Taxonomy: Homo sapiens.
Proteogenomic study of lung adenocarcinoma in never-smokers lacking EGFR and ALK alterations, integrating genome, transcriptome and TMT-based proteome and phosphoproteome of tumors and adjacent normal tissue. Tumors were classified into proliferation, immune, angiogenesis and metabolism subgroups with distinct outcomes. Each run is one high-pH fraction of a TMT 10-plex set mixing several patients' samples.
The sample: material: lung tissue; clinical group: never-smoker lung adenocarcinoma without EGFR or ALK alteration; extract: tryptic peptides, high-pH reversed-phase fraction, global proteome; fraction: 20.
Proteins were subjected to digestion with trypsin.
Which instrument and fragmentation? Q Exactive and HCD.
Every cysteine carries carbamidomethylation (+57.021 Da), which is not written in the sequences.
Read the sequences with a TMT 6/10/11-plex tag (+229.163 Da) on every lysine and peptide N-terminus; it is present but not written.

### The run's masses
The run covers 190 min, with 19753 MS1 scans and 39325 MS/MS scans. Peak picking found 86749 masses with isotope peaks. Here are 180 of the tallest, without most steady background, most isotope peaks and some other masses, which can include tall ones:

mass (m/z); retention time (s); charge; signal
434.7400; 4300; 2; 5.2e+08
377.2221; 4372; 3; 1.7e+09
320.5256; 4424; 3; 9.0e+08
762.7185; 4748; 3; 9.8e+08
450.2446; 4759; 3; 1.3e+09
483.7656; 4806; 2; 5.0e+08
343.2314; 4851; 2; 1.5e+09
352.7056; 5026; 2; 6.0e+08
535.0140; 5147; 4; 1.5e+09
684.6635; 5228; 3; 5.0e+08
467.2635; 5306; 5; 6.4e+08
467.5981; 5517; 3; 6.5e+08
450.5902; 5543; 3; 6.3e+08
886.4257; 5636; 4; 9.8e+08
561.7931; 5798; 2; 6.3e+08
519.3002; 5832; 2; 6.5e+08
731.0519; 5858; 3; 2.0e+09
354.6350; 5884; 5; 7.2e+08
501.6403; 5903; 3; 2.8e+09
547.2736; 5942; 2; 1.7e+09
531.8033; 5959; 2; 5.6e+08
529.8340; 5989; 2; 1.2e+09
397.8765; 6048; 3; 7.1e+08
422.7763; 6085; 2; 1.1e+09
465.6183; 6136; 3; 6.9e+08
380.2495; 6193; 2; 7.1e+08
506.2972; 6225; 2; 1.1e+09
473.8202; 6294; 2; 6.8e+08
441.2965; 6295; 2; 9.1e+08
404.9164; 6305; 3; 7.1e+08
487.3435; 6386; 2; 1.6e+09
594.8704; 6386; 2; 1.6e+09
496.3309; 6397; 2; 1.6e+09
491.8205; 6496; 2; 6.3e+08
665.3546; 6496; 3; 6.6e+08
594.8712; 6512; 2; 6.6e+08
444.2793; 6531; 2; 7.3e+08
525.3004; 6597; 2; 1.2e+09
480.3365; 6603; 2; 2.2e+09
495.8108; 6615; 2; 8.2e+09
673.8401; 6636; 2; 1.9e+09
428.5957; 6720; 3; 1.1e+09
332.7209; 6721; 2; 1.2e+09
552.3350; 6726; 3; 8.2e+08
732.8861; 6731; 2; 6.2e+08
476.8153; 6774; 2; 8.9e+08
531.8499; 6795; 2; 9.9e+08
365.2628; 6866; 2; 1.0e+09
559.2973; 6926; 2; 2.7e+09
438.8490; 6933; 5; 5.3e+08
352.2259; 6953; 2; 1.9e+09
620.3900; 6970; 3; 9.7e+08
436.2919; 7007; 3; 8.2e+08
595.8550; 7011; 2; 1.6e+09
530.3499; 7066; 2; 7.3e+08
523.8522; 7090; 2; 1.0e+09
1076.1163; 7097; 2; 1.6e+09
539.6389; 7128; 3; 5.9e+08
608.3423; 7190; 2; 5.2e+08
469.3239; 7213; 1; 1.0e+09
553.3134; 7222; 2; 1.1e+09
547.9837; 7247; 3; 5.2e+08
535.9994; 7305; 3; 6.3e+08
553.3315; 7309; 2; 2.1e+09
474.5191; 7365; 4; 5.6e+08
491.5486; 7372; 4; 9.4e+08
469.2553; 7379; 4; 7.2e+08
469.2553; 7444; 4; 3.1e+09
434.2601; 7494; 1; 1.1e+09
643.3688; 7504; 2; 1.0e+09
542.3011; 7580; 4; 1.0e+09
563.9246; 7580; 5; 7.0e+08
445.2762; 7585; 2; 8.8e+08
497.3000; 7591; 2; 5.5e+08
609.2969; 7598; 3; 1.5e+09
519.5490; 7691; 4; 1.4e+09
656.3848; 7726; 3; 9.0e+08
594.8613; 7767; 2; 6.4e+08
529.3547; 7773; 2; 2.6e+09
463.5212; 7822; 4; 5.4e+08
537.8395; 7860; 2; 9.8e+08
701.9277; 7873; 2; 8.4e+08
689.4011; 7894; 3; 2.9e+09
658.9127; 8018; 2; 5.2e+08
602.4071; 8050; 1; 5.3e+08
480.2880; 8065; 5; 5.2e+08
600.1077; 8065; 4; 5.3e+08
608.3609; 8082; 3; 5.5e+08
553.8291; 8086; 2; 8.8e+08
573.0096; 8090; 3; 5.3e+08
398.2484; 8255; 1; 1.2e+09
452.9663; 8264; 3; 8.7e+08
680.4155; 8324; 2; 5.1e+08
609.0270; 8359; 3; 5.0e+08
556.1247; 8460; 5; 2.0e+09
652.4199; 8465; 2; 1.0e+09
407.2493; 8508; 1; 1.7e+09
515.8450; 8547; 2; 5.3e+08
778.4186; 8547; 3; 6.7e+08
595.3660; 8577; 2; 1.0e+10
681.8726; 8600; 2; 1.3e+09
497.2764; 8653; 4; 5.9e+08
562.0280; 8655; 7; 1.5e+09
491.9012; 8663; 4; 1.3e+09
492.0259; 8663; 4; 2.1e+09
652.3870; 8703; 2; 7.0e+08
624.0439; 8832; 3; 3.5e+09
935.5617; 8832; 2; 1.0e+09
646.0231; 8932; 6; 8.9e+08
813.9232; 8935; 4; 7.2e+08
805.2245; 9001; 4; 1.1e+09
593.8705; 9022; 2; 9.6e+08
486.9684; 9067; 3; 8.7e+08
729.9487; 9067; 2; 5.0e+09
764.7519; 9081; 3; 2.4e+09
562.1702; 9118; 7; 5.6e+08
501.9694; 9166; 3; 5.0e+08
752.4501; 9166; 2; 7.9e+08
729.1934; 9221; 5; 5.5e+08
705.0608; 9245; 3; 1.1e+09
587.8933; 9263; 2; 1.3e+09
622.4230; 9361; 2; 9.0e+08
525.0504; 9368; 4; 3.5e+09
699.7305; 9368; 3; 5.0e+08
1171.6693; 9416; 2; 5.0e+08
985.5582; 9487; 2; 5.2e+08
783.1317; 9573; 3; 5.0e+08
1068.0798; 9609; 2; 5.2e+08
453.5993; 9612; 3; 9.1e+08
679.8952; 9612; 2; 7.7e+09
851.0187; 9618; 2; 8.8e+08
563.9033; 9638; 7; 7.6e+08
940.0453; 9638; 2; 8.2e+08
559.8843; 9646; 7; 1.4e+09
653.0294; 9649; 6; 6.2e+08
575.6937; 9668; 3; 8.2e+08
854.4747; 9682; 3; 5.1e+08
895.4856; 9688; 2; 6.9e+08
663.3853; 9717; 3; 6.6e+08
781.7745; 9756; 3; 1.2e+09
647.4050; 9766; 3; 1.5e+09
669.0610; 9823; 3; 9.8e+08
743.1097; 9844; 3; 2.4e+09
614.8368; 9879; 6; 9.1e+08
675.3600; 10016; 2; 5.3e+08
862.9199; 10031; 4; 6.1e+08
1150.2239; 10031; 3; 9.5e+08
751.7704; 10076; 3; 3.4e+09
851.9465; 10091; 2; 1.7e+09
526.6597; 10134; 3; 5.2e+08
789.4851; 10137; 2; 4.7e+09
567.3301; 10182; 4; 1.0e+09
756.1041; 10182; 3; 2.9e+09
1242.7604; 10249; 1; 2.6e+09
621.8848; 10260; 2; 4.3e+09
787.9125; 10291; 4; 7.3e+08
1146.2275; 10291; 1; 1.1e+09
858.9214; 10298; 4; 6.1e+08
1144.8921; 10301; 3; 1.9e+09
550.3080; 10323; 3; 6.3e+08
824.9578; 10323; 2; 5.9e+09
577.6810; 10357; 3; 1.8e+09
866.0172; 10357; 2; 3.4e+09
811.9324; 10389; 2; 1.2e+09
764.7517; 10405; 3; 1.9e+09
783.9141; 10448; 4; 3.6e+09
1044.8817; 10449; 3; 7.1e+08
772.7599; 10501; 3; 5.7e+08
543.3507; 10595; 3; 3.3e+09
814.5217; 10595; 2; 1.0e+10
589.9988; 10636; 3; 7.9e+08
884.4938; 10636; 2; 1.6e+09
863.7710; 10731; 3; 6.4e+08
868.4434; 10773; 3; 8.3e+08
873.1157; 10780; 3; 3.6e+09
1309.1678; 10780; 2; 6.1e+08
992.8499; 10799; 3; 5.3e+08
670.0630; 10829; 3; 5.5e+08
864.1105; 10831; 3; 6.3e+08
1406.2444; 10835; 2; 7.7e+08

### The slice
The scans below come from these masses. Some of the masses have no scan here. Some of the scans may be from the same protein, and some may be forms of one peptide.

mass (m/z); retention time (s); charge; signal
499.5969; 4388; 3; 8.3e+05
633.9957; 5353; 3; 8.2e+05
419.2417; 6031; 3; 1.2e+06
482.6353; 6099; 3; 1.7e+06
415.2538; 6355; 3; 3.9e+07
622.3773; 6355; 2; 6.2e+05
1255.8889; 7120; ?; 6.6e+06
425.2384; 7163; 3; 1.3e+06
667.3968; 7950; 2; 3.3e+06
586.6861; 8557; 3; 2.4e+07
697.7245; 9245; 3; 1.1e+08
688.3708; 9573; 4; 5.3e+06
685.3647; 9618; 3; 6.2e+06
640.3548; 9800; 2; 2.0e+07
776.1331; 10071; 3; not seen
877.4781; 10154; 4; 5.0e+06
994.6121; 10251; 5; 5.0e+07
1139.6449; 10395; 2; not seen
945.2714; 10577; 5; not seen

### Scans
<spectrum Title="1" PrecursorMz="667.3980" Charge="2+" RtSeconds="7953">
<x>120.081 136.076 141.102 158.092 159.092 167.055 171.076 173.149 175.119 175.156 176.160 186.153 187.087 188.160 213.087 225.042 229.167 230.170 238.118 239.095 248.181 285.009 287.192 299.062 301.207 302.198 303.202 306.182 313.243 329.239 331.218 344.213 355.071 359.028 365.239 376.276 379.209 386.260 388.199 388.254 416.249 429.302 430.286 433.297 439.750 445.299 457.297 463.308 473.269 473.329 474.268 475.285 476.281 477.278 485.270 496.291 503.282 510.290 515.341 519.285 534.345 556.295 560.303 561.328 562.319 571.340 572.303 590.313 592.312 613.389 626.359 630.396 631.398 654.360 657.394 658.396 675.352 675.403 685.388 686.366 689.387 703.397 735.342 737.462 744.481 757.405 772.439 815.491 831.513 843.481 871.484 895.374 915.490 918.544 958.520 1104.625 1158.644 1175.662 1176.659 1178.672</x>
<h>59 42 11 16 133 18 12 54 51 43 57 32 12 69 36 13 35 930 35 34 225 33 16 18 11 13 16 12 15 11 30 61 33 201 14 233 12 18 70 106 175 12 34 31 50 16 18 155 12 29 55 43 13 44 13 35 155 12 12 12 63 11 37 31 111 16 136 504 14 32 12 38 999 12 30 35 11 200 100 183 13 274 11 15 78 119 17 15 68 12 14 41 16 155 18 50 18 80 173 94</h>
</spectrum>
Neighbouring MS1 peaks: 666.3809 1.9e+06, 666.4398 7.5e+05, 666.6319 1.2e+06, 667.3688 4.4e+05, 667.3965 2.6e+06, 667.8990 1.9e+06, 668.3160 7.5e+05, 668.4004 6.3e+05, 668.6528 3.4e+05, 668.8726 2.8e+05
Suggested sequence: WSSIPASK (confident, 99%)
Source protein: Rab-like protein 6 (RABL6, Q3YEC7)
Marked peaks: 159.092 imm. W; 230.170 tag ion; 376.276 y1; 388.254 a1; 416.249 b1; 445.299 y2-18; 463.308 y2; 475.285 a2; 485.270 b2-18; 503.282 b2; 534.345 y3; 562.319 a3; 572.303 b3-18; 590.313 b3; 613.389 y4-18; 631.398 y4; 658.396 prec-18^2+; 675.403 a4; 685.388 b4-18; 703.397 b4; 744.481 y5; 831.513 y6; 871.484 b6; 918.544 y7; 958.520 b7

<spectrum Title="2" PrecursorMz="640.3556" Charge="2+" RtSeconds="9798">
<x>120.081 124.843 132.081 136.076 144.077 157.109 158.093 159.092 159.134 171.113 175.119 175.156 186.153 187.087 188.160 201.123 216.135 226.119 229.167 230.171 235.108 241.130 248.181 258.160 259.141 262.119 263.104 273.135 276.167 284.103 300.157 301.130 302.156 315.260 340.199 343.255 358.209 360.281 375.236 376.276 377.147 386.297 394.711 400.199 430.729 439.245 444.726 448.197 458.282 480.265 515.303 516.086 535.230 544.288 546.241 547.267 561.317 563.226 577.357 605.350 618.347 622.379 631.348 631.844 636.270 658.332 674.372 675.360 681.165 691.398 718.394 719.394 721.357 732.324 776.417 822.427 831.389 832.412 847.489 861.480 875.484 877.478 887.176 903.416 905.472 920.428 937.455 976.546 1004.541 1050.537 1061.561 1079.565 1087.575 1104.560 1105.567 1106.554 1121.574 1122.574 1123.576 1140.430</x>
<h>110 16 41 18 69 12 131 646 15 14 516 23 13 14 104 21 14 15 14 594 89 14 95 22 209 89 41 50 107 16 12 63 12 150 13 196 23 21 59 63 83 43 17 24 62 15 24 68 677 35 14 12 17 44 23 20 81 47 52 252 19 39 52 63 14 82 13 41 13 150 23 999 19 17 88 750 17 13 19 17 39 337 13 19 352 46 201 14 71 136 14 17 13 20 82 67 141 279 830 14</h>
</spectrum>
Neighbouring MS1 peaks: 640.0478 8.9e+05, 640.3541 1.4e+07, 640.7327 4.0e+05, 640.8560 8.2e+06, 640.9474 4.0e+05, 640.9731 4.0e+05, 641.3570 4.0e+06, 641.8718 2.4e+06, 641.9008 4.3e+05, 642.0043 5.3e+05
Suggested sequence: LDFNWVTR (confident, 99%)
Source protein: Liprin-beta-1 (PPFIBP1, Q86W92)
Marked peaks: 120.081 imm. F; 157.109 y1-18; 158.093 y1-17; 159.092 imm. W; 175.119 y1; 201.123 internal VT; 230.171 tag ion; 235.108 internal DF-28; 259.141 y2-17; 262.119 internal FN; 263.104 internal DF; 273.135 internal NW-28; 276.167 y2; 301.130 internal NW; 315.260 a1; 343.255 b1; 358.209 y3-17; 375.236 y3; 377.147 internal DFN; 400.199 internal NWV; 448.197 internal FNW; 458.282 b2; 544.288 y4-17; 547.267 internal FNWV; 561.317 y4; 563.226 internal DFNW; 577.357 a3; 605.350 b3; 631.348 prec-18^2+; 631.844 prec-17^2+; 658.332 y5-17; 675.360 y5; 691.398 a4; 719.394 b4; 822.427 y6; 877.478 a5; 905.472 b5; 920.428 y7-17; 937.455 y7; 976.546 a6; 1004.541 b6; 1087.575 b7-18

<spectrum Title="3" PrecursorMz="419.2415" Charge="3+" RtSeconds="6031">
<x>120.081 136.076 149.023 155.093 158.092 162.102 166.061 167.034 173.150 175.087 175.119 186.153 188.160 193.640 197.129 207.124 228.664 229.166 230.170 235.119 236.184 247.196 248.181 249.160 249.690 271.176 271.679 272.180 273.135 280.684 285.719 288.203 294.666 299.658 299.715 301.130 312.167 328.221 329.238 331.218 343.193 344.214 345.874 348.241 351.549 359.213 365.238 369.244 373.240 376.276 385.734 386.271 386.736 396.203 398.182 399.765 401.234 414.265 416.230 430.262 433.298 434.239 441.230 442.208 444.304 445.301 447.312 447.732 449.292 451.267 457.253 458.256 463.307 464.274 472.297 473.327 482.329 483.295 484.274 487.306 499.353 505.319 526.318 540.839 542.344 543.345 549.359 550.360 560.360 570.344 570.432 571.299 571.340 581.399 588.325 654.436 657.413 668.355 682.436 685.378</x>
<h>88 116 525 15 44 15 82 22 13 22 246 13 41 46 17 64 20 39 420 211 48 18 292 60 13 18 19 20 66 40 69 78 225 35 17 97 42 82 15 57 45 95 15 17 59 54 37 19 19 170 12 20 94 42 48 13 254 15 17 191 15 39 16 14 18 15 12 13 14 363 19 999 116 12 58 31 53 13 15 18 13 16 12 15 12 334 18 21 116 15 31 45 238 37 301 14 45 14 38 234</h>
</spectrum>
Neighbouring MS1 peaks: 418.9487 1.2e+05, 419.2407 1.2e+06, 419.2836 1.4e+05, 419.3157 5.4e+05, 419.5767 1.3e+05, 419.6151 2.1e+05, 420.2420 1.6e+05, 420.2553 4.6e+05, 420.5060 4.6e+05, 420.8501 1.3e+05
Suggested sequence: NGGIPHYLR (confident, 99%)
Source protein: CLIP-associating protein 1 (CLASP1, Q7Z460)
Marked peaks: 136.076 imm. Y; 158.092 y1-17; 175.119 y1; 207.124 internal PH-28; 230.170 tag ion; 235.119 internal PH; 271.176 y2-17; 273.135 internal HY-28; 288.203 y2; 294.666 y4^2+; 301.130 internal HY; 343.193 y5^2+; 344.214 b1; 373.240 a2; 398.182 internal PHY; 401.234 b2; 430.262 a3; 434.239 y3-17; 441.230 b3-17; 451.267 y3; 458.256 b3; 543.345 a4; 571.299 y4-17; 571.340 b4; 588.325 y4; 668.355 y5-17; 685.378 y5

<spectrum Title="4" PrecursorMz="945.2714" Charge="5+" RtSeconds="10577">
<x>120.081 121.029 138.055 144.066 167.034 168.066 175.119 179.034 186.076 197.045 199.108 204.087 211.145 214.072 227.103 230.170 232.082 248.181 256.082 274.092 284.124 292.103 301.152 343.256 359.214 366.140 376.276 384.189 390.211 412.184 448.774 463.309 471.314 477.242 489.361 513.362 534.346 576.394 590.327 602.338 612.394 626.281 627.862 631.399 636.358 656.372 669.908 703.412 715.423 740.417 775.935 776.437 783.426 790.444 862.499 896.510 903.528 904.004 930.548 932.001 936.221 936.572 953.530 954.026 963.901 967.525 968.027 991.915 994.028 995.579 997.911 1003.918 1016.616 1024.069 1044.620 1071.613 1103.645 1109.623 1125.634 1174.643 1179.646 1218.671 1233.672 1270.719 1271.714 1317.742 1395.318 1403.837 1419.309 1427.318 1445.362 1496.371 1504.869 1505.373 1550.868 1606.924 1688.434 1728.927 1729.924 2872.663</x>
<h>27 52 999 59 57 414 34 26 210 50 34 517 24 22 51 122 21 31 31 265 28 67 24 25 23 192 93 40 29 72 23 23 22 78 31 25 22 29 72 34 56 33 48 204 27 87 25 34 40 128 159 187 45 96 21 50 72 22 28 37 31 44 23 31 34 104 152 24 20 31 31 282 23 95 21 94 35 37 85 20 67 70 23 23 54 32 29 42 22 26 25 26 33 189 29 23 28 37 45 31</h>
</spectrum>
Suggested sequence: LGALN[Glycan:HexNAc4Hex5NeuAc1]SSLQLLEDRLHQLSLK at M+2 (probable, 90%)
Source protein: EMILIN-1 (EMILIN1, Q9Y6C2)
Marked peaks: 138.055 HexNAc fragment; 144.066 HexNAc fragment; 168.066 HexNAc-2H2O; 186.076 HexNAc-H2O; 204.087 HexNAc; 230.170 tag ion; 274.092 NeuAc-H2O; 292.103 NeuAc; 343.256 b1; 366.140 HexHexNAc; 376.276 y1; 471.314 b3; 489.361 y2; 534.346 y7^2+; 576.394 y3; 612.394 y8^2+; 669.908 y9^2+; 936.221 Y0^3+; 995.579 b16^2+; 1003.918 Y1^3+; 1071.613 Y2^3+; 1125.634 Y3^3+; 1179.646 Y4^3+; 1233.672 Y5^3+; 1403.837 Y0^2+; 1505.373 Y1^2+; 1606.924 Y2^2+

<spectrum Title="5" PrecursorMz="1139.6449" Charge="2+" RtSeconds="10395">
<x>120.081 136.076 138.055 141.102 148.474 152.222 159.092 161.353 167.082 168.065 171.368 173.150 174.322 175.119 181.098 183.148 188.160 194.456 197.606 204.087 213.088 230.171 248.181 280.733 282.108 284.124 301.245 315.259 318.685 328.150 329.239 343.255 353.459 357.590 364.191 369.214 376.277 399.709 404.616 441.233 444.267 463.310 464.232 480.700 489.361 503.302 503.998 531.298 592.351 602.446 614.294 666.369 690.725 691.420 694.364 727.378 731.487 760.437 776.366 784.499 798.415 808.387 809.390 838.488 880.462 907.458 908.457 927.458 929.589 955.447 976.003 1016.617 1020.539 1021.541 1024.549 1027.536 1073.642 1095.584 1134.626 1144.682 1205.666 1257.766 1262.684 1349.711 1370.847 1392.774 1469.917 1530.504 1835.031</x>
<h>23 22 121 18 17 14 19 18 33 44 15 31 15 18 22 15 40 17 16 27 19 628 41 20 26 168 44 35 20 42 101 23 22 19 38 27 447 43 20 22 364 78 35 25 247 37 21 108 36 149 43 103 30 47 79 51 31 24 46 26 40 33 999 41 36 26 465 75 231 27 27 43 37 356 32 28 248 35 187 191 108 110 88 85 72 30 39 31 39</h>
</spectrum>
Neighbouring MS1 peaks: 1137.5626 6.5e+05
Suggested sequence: VDSYDVILAGSPTELLK (confident, 99%)
Source protein: Multifunctional procollagen lysine hydroxylase and glycosyltransferase LH3 (PLOD3, O60568)
Marked peaks: 136.076 imm. Y; 230.171 tag ion; 301.245 a1; 328.150 internal PTE; 329.239 b1; 376.277 y1; 441.233 internal PTEL; 444.267 b2; 489.361 y2; 503.302 a3; 531.298 b3; 602.446 y3; 666.369 a4; 694.364 b4; 731.487 y4; 809.390 b5; 880.462 a6; 908.457 b6; 929.589 y6; 1016.617 y7; 1021.541 b7; 1073.642 y8; 1134.626 b8; 1144.682 y9; 1205.666 b9; 1257.766 y10; 1262.684 b10; 1349.711 b11; 1370.847 y11; 1469.917 y12; 1835.031 y15

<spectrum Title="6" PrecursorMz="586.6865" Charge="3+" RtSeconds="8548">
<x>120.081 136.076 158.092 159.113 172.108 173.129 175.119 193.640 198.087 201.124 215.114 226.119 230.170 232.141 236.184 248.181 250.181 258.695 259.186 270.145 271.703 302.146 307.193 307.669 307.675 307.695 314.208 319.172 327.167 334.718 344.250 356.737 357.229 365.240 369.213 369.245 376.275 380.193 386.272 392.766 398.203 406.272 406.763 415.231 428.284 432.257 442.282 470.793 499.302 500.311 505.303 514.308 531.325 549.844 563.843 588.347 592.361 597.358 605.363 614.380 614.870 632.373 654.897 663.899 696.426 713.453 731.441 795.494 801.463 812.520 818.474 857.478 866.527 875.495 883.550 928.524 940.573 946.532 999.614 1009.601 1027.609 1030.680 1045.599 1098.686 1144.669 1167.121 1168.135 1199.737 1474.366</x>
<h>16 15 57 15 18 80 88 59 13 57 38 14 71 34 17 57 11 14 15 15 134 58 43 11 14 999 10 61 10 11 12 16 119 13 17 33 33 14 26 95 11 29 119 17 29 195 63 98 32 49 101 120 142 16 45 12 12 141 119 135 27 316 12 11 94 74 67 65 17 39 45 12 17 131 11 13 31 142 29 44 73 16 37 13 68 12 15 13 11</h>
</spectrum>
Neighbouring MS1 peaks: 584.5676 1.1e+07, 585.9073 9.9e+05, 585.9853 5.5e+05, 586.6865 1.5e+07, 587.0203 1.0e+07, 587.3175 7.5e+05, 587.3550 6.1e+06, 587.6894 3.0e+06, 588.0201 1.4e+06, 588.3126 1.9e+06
Suggested sequence: RLDVVAGSVTVLSGR (confident, 99%)
Source protein: EMILIN-1 (EMILIN1, Q9Y6C2)
Marked peaks: 158.092 y1-17; 173.129 internal VT-28; 175.119 y1; 193.640 b1^2+; 201.124 internal VT; 215.114 y2-17; 230.170 tag ion; 232.141 y2; 250.181 b2^2+; 302.146 y3-17; 307.695 b3^2+; 314.208 internal TVL; 319.172 y3; 357.229 b4^2+; 386.272 b1; 406.763 b5^2+; 415.231 y4-17; 432.257 y4; 442.282 b6^2+; 470.793 b7^2+; 505.303 b8-18^2+; 514.308 b8^2+; 531.325 y5; 563.843 b9^2+; 597.358 b3-17; 605.363 b10-18^2+; 614.380 b3; 632.373 y6; 654.897 b11-18^2+; 663.899 b11^2+; 696.426 b4-17; 713.453 b4; 731.441 y7; 795.494 b5-17; 812.520 b5; 818.474 y8; 857.478 y9-18; 866.527 b6-17; 875.495 y9; 883.550 b6; 928.524 y10-18; 940.573 b7; 946.532 y10; 999.614 a8; 1009.601 b8-18; 1027.609 b8; 1045.599 y11; 1144.669 y12

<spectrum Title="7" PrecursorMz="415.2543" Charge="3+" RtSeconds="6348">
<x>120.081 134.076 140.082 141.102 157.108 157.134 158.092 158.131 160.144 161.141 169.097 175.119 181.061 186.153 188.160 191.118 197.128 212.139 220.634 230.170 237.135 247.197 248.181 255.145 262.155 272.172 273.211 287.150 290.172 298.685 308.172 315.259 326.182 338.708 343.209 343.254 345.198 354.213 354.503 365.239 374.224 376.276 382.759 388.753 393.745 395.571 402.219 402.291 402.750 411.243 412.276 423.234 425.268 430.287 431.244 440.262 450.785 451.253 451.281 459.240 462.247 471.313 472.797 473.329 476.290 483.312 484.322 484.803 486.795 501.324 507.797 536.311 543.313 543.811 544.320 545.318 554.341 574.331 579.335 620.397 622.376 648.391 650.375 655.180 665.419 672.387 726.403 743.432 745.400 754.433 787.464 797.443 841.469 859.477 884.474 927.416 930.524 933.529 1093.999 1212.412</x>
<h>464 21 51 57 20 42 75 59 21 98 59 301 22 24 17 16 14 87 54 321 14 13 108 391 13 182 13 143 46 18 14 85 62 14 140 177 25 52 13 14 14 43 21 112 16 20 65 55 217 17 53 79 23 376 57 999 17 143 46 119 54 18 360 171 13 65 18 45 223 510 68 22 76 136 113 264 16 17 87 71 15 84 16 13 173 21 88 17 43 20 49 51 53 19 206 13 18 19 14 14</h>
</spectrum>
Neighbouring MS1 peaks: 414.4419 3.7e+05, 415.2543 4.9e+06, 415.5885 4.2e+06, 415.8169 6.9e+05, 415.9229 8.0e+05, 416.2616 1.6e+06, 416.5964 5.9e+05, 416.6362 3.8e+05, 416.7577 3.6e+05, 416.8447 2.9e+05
Suggested sequence: LSAFRPAPR (confident, 99%)
Source protein: Pyrroline-5-carboxylate reductase 1, mitochondrial (PYCR1, P32322)
Marked peaks: 120.081 imm. F; 141.102 internal PA-28; 157.108 y1-18; 158.092 y1-17; 169.097 internal PA; 175.119 y1; 220.634 y4^2+; 230.170 tag ion; 255.145 y2-17; 272.172 y2; 290.172 y5-17^2+; 298.685 y5^2+; 315.259 a1; 326.182 y3-17; 343.209 y3; 343.254 b1; 393.745 b5-18^2+; 402.291 a2; 402.750 b5^2+; 412.276 b2-18; 423.234 y4-17; 430.287 b2; 440.262 y4; 451.253 y8^2+; 451.281 b6^2+; 462.247 internal SAFR; 473.329 a3; 483.312 b3-18; 486.795 b7^2+; 501.324 b3; 579.335 y5-17; 620.397 a4; 622.376 prec^2+; 648.391 b4; 726.403 y6-17; 743.432 y6; 787.464 b5-17; 797.443 y7-17; 884.474 y8-17

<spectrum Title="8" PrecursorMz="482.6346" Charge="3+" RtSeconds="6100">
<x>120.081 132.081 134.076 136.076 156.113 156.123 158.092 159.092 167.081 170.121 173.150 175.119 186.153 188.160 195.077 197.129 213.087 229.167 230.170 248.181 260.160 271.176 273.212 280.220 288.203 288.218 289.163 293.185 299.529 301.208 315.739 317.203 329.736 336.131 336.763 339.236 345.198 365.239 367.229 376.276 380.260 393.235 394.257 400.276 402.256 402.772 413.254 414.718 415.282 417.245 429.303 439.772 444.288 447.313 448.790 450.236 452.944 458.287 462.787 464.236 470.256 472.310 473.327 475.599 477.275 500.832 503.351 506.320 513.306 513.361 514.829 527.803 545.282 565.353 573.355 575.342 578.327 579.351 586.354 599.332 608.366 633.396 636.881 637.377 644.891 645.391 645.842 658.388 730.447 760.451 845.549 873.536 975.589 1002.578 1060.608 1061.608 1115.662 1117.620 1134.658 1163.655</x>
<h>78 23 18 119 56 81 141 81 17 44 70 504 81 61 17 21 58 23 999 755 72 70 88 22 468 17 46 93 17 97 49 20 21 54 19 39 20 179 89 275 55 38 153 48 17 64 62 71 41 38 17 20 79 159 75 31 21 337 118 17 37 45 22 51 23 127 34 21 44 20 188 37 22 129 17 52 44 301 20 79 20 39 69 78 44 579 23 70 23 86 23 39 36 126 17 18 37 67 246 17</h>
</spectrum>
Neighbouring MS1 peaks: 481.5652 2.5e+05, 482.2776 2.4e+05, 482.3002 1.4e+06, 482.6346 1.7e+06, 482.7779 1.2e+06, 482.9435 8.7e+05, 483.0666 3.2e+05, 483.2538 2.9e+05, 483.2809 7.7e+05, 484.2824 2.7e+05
Suggested sequence: AKEQLEIR at M+1 (confident, 99%)
Source protein: Amyloid beta precursor like protein 2 (APLP2, Q06481)
Marked peaks: 158.092 y1-17; 175.119 y1; 230.170 tag ion; 271.176 y2-17; 273.212 a1; 288.203 y2; 301.208 b1; 329.736 b2^2+; 394.257 b3^2+; 417.245 y3; 458.287 b4^2+; 506.320 b5-17^2+; 513.306 y4-17; 514.829 b5^2+; 579.351 b6^2+; 658.388 y5

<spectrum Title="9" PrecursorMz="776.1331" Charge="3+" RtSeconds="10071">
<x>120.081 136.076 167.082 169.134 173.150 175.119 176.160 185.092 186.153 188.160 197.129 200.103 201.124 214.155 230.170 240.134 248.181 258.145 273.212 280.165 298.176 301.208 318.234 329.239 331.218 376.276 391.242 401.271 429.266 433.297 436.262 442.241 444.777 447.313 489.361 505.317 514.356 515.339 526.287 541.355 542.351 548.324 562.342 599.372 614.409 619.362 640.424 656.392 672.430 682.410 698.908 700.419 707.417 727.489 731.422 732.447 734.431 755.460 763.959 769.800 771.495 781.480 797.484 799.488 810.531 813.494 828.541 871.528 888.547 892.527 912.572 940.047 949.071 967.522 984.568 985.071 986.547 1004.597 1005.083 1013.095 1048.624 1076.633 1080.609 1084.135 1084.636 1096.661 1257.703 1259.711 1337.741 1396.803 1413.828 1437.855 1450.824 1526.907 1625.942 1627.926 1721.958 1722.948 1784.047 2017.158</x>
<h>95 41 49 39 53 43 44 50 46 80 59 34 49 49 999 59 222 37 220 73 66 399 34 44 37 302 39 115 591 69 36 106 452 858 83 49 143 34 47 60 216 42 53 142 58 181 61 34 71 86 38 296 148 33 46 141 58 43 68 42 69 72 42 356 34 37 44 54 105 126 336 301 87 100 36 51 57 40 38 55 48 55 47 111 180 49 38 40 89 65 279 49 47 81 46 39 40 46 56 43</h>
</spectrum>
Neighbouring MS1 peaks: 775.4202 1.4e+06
Suggested sequence: AQIGTVLPSLIDRLGDAK at M+1 (confident, 99%)
Source protein: CLIP-associating protein 1 (CLASP1, Q7Z460)
Marked peaks: 167.082 internal PS-18; 185.092 internal PS; 201.124 internal TV; 230.170 tag ion; 240.134 internal GTV-18; 258.145 internal GTV; 273.212 a1; 280.165 internal LPS-18; 298.176 internal LPS; 301.208 b1; 376.276 y1; 401.271 a2; 429.266 b2; 436.262 y6-17^2+; 442.241 internal DRLG; 444.777 y6^2+; 447.313 y2; 514.356 a3; 526.287 internal PSLID; 542.351 b3; 562.342 y3; 599.372 b4; 619.362 y4; 682.410 b5-18; 698.908 y11-17^2+; 700.419 b5; 707.417 y11^2+; 732.447 y5; 763.959 y12^2+; 769.800 prec-18^3+; 771.495 a6; 781.480 b6-18; 797.484 b13^2+; 799.488 b6; 813.494 y13^2+; 871.528 y6-17; 888.547 y6; 892.527 y15^2+; 912.572 b7; 940.047 b16^2+; 949.071 y16^2+; 986.547 y7-17; 1013.095 y17^2+; 1096.661 b9; 1396.803 y11-17; 1413.828 y11; 1437.855 b12; 1526.907 y12; 1784.047 y15

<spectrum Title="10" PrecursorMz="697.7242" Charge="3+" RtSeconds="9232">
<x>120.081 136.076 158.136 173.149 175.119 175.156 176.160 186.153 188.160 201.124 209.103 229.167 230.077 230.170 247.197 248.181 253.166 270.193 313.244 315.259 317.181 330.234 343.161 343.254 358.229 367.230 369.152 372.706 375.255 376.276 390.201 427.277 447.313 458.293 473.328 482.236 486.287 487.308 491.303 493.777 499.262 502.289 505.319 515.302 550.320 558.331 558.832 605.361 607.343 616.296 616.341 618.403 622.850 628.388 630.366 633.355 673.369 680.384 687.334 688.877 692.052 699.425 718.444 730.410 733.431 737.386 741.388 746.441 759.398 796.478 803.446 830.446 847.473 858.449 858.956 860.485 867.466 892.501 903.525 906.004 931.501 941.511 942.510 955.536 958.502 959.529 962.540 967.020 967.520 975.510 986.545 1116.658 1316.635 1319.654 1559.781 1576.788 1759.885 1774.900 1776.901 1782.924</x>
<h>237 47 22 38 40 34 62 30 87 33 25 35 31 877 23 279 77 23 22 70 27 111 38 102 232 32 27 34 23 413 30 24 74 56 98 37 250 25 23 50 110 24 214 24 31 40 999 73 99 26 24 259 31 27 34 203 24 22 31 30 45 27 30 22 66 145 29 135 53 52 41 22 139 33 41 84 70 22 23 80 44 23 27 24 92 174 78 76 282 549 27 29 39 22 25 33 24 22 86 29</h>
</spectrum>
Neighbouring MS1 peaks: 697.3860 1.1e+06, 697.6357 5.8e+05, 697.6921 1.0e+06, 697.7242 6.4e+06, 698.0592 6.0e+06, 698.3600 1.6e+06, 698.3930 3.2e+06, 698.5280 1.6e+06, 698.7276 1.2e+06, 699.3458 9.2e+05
Suggested sequence: QQFLNDLRNDIEK (confident, 99%)
Source protein: Protein transport protein Sec24D (SEC24D, O94855)
Marked peaks: 120.081 imm. F; 230.077 internal ND; 230.170 tag ion; 253.166 y2^2+; 270.193 internal LR; 330.234 a1; 343.161 internal LND; 358.229 b1; 376.276 y1; 458.293 a2; 486.287 b2; 487.308 y2-18; 493.777 y6-17^2+; 499.262 internal NDLR; 502.289 y6^2+; 505.319 y2; 550.320 y7-17^2+; 558.832 y7^2+; 605.361 a3; 607.343 y8-18^2+; 616.341 y8^2+; 618.403 y3; 622.850 b8^2+; 633.355 b3; 673.369 y9^2+; 692.052 prec-17^3+; 718.444 a4; 733.431 y4; 737.386 b10^2+; 746.441 b4; 803.446 y11^2+; 830.446 y5-17; 847.473 y5; 858.449 b12^2+; 858.956 y12-17^2+; 860.485 b5; 867.466 y12^2+; 975.510 b6; 986.545 y6-17; 1116.658 y7

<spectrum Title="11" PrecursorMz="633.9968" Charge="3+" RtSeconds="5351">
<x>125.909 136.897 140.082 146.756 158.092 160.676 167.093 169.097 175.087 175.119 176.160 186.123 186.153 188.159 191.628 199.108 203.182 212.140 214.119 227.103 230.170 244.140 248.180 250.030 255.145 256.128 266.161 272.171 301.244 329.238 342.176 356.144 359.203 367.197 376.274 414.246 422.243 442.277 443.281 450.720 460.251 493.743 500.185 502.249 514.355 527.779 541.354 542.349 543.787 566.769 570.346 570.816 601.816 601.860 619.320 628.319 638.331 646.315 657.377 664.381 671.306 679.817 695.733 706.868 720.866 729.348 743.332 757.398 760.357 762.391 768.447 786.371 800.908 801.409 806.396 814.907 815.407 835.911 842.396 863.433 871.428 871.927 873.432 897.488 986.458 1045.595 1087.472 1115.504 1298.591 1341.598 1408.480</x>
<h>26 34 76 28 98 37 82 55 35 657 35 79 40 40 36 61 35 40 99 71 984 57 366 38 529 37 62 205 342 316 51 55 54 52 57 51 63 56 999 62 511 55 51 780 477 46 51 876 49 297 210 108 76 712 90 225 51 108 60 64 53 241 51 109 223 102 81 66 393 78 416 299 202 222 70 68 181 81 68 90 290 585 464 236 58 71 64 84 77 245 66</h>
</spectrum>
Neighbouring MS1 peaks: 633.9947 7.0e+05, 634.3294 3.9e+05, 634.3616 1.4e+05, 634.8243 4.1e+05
Suggested sequence: VNVPEESRNGETSPR (confident, 99%)
Source protein: Gamma-adducin (ADD3, Q9UEY8)
Marked peaks: 158.092 y1-17; 175.119 y1; 186.123 internal NV-28; 199.108 internal PE-28; 214.119 internal NV; 227.103 internal PE; 230.170 tag ion; 244.140 internal SR; 255.145 y2-17; 272.171 y2; 301.244 a1; 329.238 b1; 342.176 y3-17; 356.144 internal PEE; 359.203 y3; 443.281 b2; 460.251 y4; 502.249 y9^2+; 514.355 a3; 542.349 b3; 566.769 y10^2+; 570.816 b8^2+; 619.320 b9-17^2+; 628.319 prec-17^3+; 646.315 y6; 671.306 y12-17^2+; 679.817 y12^2+; 720.866 b11^2+; 729.348 y13^2+; 743.332 y7-17; 760.357 y7; 762.391 b12-18^2+; 768.447 b5; 786.371 y14^2+; 806.396 b13-17^2+; 814.907 b13^2+; 863.433 b14^2+; 897.488 b6; 986.458 y9-17; 1115.504 y10-17; 1341.598 y12-17

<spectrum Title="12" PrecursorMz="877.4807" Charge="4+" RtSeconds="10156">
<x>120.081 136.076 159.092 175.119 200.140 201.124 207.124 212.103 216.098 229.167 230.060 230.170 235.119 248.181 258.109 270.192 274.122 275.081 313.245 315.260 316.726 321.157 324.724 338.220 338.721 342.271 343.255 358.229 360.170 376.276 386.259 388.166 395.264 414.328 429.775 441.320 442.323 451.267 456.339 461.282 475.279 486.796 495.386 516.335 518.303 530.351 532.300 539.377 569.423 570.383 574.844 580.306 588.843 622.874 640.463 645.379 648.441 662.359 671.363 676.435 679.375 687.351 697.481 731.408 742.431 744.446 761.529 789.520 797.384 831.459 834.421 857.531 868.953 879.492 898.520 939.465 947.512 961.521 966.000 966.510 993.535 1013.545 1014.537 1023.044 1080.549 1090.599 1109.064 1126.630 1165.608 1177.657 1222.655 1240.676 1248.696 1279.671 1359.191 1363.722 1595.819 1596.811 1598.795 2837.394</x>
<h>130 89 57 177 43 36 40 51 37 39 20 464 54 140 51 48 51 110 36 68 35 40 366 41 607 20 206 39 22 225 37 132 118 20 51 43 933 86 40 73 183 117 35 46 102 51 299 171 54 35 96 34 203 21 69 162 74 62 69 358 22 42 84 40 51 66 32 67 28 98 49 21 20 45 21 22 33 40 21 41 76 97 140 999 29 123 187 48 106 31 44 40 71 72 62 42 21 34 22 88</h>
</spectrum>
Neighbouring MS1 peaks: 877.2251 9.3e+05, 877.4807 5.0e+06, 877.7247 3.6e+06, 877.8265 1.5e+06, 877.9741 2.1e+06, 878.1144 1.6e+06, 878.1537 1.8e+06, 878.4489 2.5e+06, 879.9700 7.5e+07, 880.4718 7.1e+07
Suggested sequence: IVPHICNLLGDPNSQVRDAAINSLVEIYR at M+1 (probable, 90%)
Source protein: CLIP-associating protein 1 (CLASP1, Q7Z460)
Marked peaks: 136.076 imm. Y; 175.119 y1; 201.124 internal SL; 207.124 internal PH-28; 212.103 internal PN; 216.098 internal SQ; 230.170 tag ion; 235.119 internal PH; 258.109 internal DAA; 274.122 internal IC; 275.081 internal CN; 315.260 a1; 321.157 y2-17; 338.721 b4^2+; 343.255 b1; 386.259 b5-18^2+; 388.166 internal ICN; 395.264 b5^2+; 414.328 a2; 442.323 b2; 451.267 y3; 475.279 b6^2+; 532.300 b7^2+; 539.377 b3; 580.306 y4; 588.843 b8^2+; 645.379 b9^2+; 648.441 a4; 676.435 b4; 679.375 y5; 731.408 b11^2+; 761.529 a5; 789.520 b5; 879.492 y7; 966.000 y17-17^2+; 966.510 y17-17^2+ isotope; 993.535 y8; 1014.537 y18-17^2+; 1023.044 y18^2+; 1080.549 y19^2+; 1109.064 y20^2+; 1165.608 y21^2+; 1177.657 y10; 1248.696 y11; 1359.191 y24^2+; 1363.722 y12

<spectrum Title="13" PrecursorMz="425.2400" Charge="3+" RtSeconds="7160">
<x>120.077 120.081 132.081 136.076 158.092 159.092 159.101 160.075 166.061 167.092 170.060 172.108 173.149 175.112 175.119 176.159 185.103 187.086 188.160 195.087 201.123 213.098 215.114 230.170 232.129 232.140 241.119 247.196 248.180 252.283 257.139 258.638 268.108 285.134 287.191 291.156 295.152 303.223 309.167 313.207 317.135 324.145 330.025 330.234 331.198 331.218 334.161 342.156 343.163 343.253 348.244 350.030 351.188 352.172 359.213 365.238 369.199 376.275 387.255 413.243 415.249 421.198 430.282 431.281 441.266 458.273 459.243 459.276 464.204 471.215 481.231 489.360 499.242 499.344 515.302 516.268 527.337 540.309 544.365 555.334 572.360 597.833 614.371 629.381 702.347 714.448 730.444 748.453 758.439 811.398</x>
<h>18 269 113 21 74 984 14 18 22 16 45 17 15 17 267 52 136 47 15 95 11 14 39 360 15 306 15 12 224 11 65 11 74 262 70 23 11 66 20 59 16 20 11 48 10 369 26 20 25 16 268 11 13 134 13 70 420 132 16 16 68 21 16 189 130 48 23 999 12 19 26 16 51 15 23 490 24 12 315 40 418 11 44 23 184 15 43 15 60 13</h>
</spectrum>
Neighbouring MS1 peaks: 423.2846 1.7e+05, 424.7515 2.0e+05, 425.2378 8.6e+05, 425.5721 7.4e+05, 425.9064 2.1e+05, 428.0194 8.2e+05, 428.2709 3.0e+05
Suggested sequence: TQLWFHGR (confident, 99%)
Source protein: Growth factor receptor-bound protein 7 (GRB7, Q14451)
Marked peaks: 120.081 imm. F; 158.092 y1-17; 159.092 imm. W; 167.092 internal HG-28; 175.119 y1; 185.103 y3^2+; 195.087 internal HG; 215.114 y2-17; 230.170 tag ion; 232.140 y2; 257.139 internal FH-28; 258.638 y4^2+; 285.134 internal FH; 303.223 a1; 331.218 b1; 342.156 internal FHG; 343.163 y5-17^2+; 351.188 y3-18; 352.172 y3-17; 369.199 y3; 431.281 a2; 441.266 b2-18; 459.276 b2; 471.215 internal WFH; 499.242 y4-17; 516.268 y4; 544.365 a3; 555.334 b3-17; 572.360 b3; 702.347 y5; 730.444 a4; 758.439 b4

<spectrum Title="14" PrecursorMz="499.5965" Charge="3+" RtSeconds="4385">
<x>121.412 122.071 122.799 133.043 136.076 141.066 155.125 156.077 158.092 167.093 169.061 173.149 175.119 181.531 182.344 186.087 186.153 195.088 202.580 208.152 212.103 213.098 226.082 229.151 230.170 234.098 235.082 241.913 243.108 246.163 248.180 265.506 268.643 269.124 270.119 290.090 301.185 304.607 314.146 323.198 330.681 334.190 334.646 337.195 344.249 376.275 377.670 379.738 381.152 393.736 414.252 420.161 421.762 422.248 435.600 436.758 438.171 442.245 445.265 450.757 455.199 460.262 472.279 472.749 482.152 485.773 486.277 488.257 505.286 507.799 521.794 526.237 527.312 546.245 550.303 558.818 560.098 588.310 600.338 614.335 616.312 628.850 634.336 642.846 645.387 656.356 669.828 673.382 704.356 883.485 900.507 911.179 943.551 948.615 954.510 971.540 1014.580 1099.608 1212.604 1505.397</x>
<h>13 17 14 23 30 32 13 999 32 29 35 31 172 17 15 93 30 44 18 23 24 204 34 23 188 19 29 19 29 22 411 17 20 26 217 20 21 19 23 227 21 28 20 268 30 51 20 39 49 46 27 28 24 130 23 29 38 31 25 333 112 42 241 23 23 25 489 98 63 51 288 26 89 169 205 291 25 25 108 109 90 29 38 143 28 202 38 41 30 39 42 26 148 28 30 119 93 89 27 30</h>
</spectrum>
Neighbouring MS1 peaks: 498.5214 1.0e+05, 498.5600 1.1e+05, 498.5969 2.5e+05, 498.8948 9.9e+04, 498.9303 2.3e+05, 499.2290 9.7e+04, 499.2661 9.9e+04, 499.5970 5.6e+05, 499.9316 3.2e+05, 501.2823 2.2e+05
Suggested sequence: RGTELGGAAGQGGH (confident, 99%)
Source protein: EMILIN-1 (EMILIN1, Q9Y6C2)
Marked peaks: 156.077 y1; 158.092 internal GQ-28; 186.087 internal GQ; 195.088 y2-18; 213.098 y2; 230.170 tag ion; 243.108 internal GQG; 270.119 y3; 314.146 internal AGQG; 337.195 b4^2+; 381.152 y4-17; 393.736 b5^2+; 422.248 b6^2+; 438.171 y5-17; 442.245 b7-17^2+; 450.757 b7^2+; 455.199 y5; 486.277 b8^2+; 521.794 b9^2+; 526.237 y6; 527.312 b3-17; 550.303 b10^2+; 614.335 b11^2+; 634.336 b12-17^2+; 642.846 b12^2+; 645.387 a4; 656.356 b4-17; 673.382 b4; 883.485 b7-17; 900.507 b7; 943.551 a8; 954.510 b8-17; 971.540 b8; 1099.608 b10

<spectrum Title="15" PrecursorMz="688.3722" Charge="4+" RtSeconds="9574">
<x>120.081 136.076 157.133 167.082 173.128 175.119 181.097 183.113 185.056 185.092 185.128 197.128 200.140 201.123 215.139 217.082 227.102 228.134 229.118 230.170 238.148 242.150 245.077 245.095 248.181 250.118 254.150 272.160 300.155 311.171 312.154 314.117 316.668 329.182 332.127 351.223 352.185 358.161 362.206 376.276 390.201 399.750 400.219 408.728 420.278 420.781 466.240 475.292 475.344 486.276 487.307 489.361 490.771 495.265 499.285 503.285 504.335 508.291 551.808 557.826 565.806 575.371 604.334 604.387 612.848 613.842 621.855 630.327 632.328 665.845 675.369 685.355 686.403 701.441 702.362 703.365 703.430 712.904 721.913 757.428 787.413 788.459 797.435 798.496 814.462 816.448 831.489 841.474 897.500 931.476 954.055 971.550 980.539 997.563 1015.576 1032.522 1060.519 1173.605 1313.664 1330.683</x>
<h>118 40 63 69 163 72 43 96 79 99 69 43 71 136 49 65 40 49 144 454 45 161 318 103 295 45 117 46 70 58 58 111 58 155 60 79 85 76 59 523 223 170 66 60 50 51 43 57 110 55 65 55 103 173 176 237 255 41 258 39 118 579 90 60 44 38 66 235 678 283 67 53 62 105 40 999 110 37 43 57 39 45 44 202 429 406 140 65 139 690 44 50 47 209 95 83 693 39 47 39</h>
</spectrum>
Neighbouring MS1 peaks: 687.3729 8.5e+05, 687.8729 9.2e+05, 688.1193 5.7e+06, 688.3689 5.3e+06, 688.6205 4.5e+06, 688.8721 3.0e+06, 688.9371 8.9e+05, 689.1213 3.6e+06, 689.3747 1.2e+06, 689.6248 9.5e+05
Suggested sequence: CIEALDELASLQVTM[Oxidation]QQAQK (probable, 90%)
Source protein: PC4 and SFRS1-interacting protein (PSIP1, O75475)
Marked peaks: 157.133 internal AL-28; 173.128 internal SL-28; 183.113 internal SL-18; 185.128 internal AL; 200.140 internal QV-28; 201.123 internal SL; 217.082 internal DE-28; 228.134 internal QV; 229.118 internal LD; 230.170 tag ion; 242.150 internal LQ; 245.077 internal DE; 254.150 internal LAS-18; 272.160 internal LAS; 300.155 internal ALD; 311.171 internal SLQ-18; 329.182 internal SLQ; 358.161 internal LDE; 362.206 a1; 376.276 y1; 390.201 b1; 400.219 internal ASLQ; 475.292 a2; 487.307 y2-17; 503.285 b2; 504.335 y2; 575.371 y3; 604.334 a3; 632.328 b3; 675.369 a4; 685.355 b4-18; 686.403 y4-17; 703.365 b4; 703.430 y4; 788.459 a5; 814.462 y5-17; 816.448 b5; 831.489 y5; 931.476 b6; 1015.576 y7-64; 1032.522 a7; 1060.519 b7; 1173.605 b8; 1313.664 b10-18

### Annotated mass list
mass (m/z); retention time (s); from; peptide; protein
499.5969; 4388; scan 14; RGTELGGAAGQGGH; EMILIN1
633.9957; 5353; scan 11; VNVPEESRNGETSPR; ADD3
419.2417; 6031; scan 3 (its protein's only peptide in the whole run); NGGIPHYLR; CLASP1 (rests on one peptide)
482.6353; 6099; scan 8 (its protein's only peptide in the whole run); AKEQLEIR at M+1; APLP2 (rests on one peptide)
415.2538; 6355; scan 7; LSAFRPAPR; PYCR1
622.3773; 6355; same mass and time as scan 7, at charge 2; LSAFRPAPR; PYCR1
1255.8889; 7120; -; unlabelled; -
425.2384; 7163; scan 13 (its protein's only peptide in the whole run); TQLWFHGR; GRB7 (rests on one peptide)
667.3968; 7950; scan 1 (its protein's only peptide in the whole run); WSSIPASK; RABL6 (rests on one peptide)
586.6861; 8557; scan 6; RLDVVAGSVTVLSGR; EMILIN1
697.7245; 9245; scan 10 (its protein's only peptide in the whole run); QQFLNDLRNDIEK; SEC24D (rests on one peptide)
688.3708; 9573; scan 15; CIEALDELASLQVTM[Oxidation]QQAQK; PSIP1
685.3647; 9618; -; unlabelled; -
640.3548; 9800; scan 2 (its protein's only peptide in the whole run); LDFNWVTR; PPFIBP1 (rests on one peptide)
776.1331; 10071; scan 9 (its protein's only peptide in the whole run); AQIGTVLPSLIDRLGDAK at M+1; CLASP1 (rests on one peptide)
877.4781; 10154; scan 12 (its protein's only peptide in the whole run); IVPHICNLLGDPNSQVRDAAINSLVEIYR at M+1; CLASP1 (rests on one peptide)
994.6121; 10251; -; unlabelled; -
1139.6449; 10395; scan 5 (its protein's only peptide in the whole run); VDSYDVILAGSPTELLK; PLOD3 (rests on one peptide)
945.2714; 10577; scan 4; LGALN[Glycan:HexNAc4Hex5NeuAc1]SSLQLLEDRLHQLSLK at M+2; EMILIN1

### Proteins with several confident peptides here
- Scans 3, 9 and 12: 3 peptides of CLIP-associating protein 1 (CLASP1, Q7Z460). These scans cover residues 87-104, 168-196 and 844-852 of its 1538 residues.
- Scans 4, 6 and 14: 3 peptides of EMILIN-1 (EMILIN1, Q9Y6C2). These scans cover residues 368-396 and 790-810 of its 1016 residues.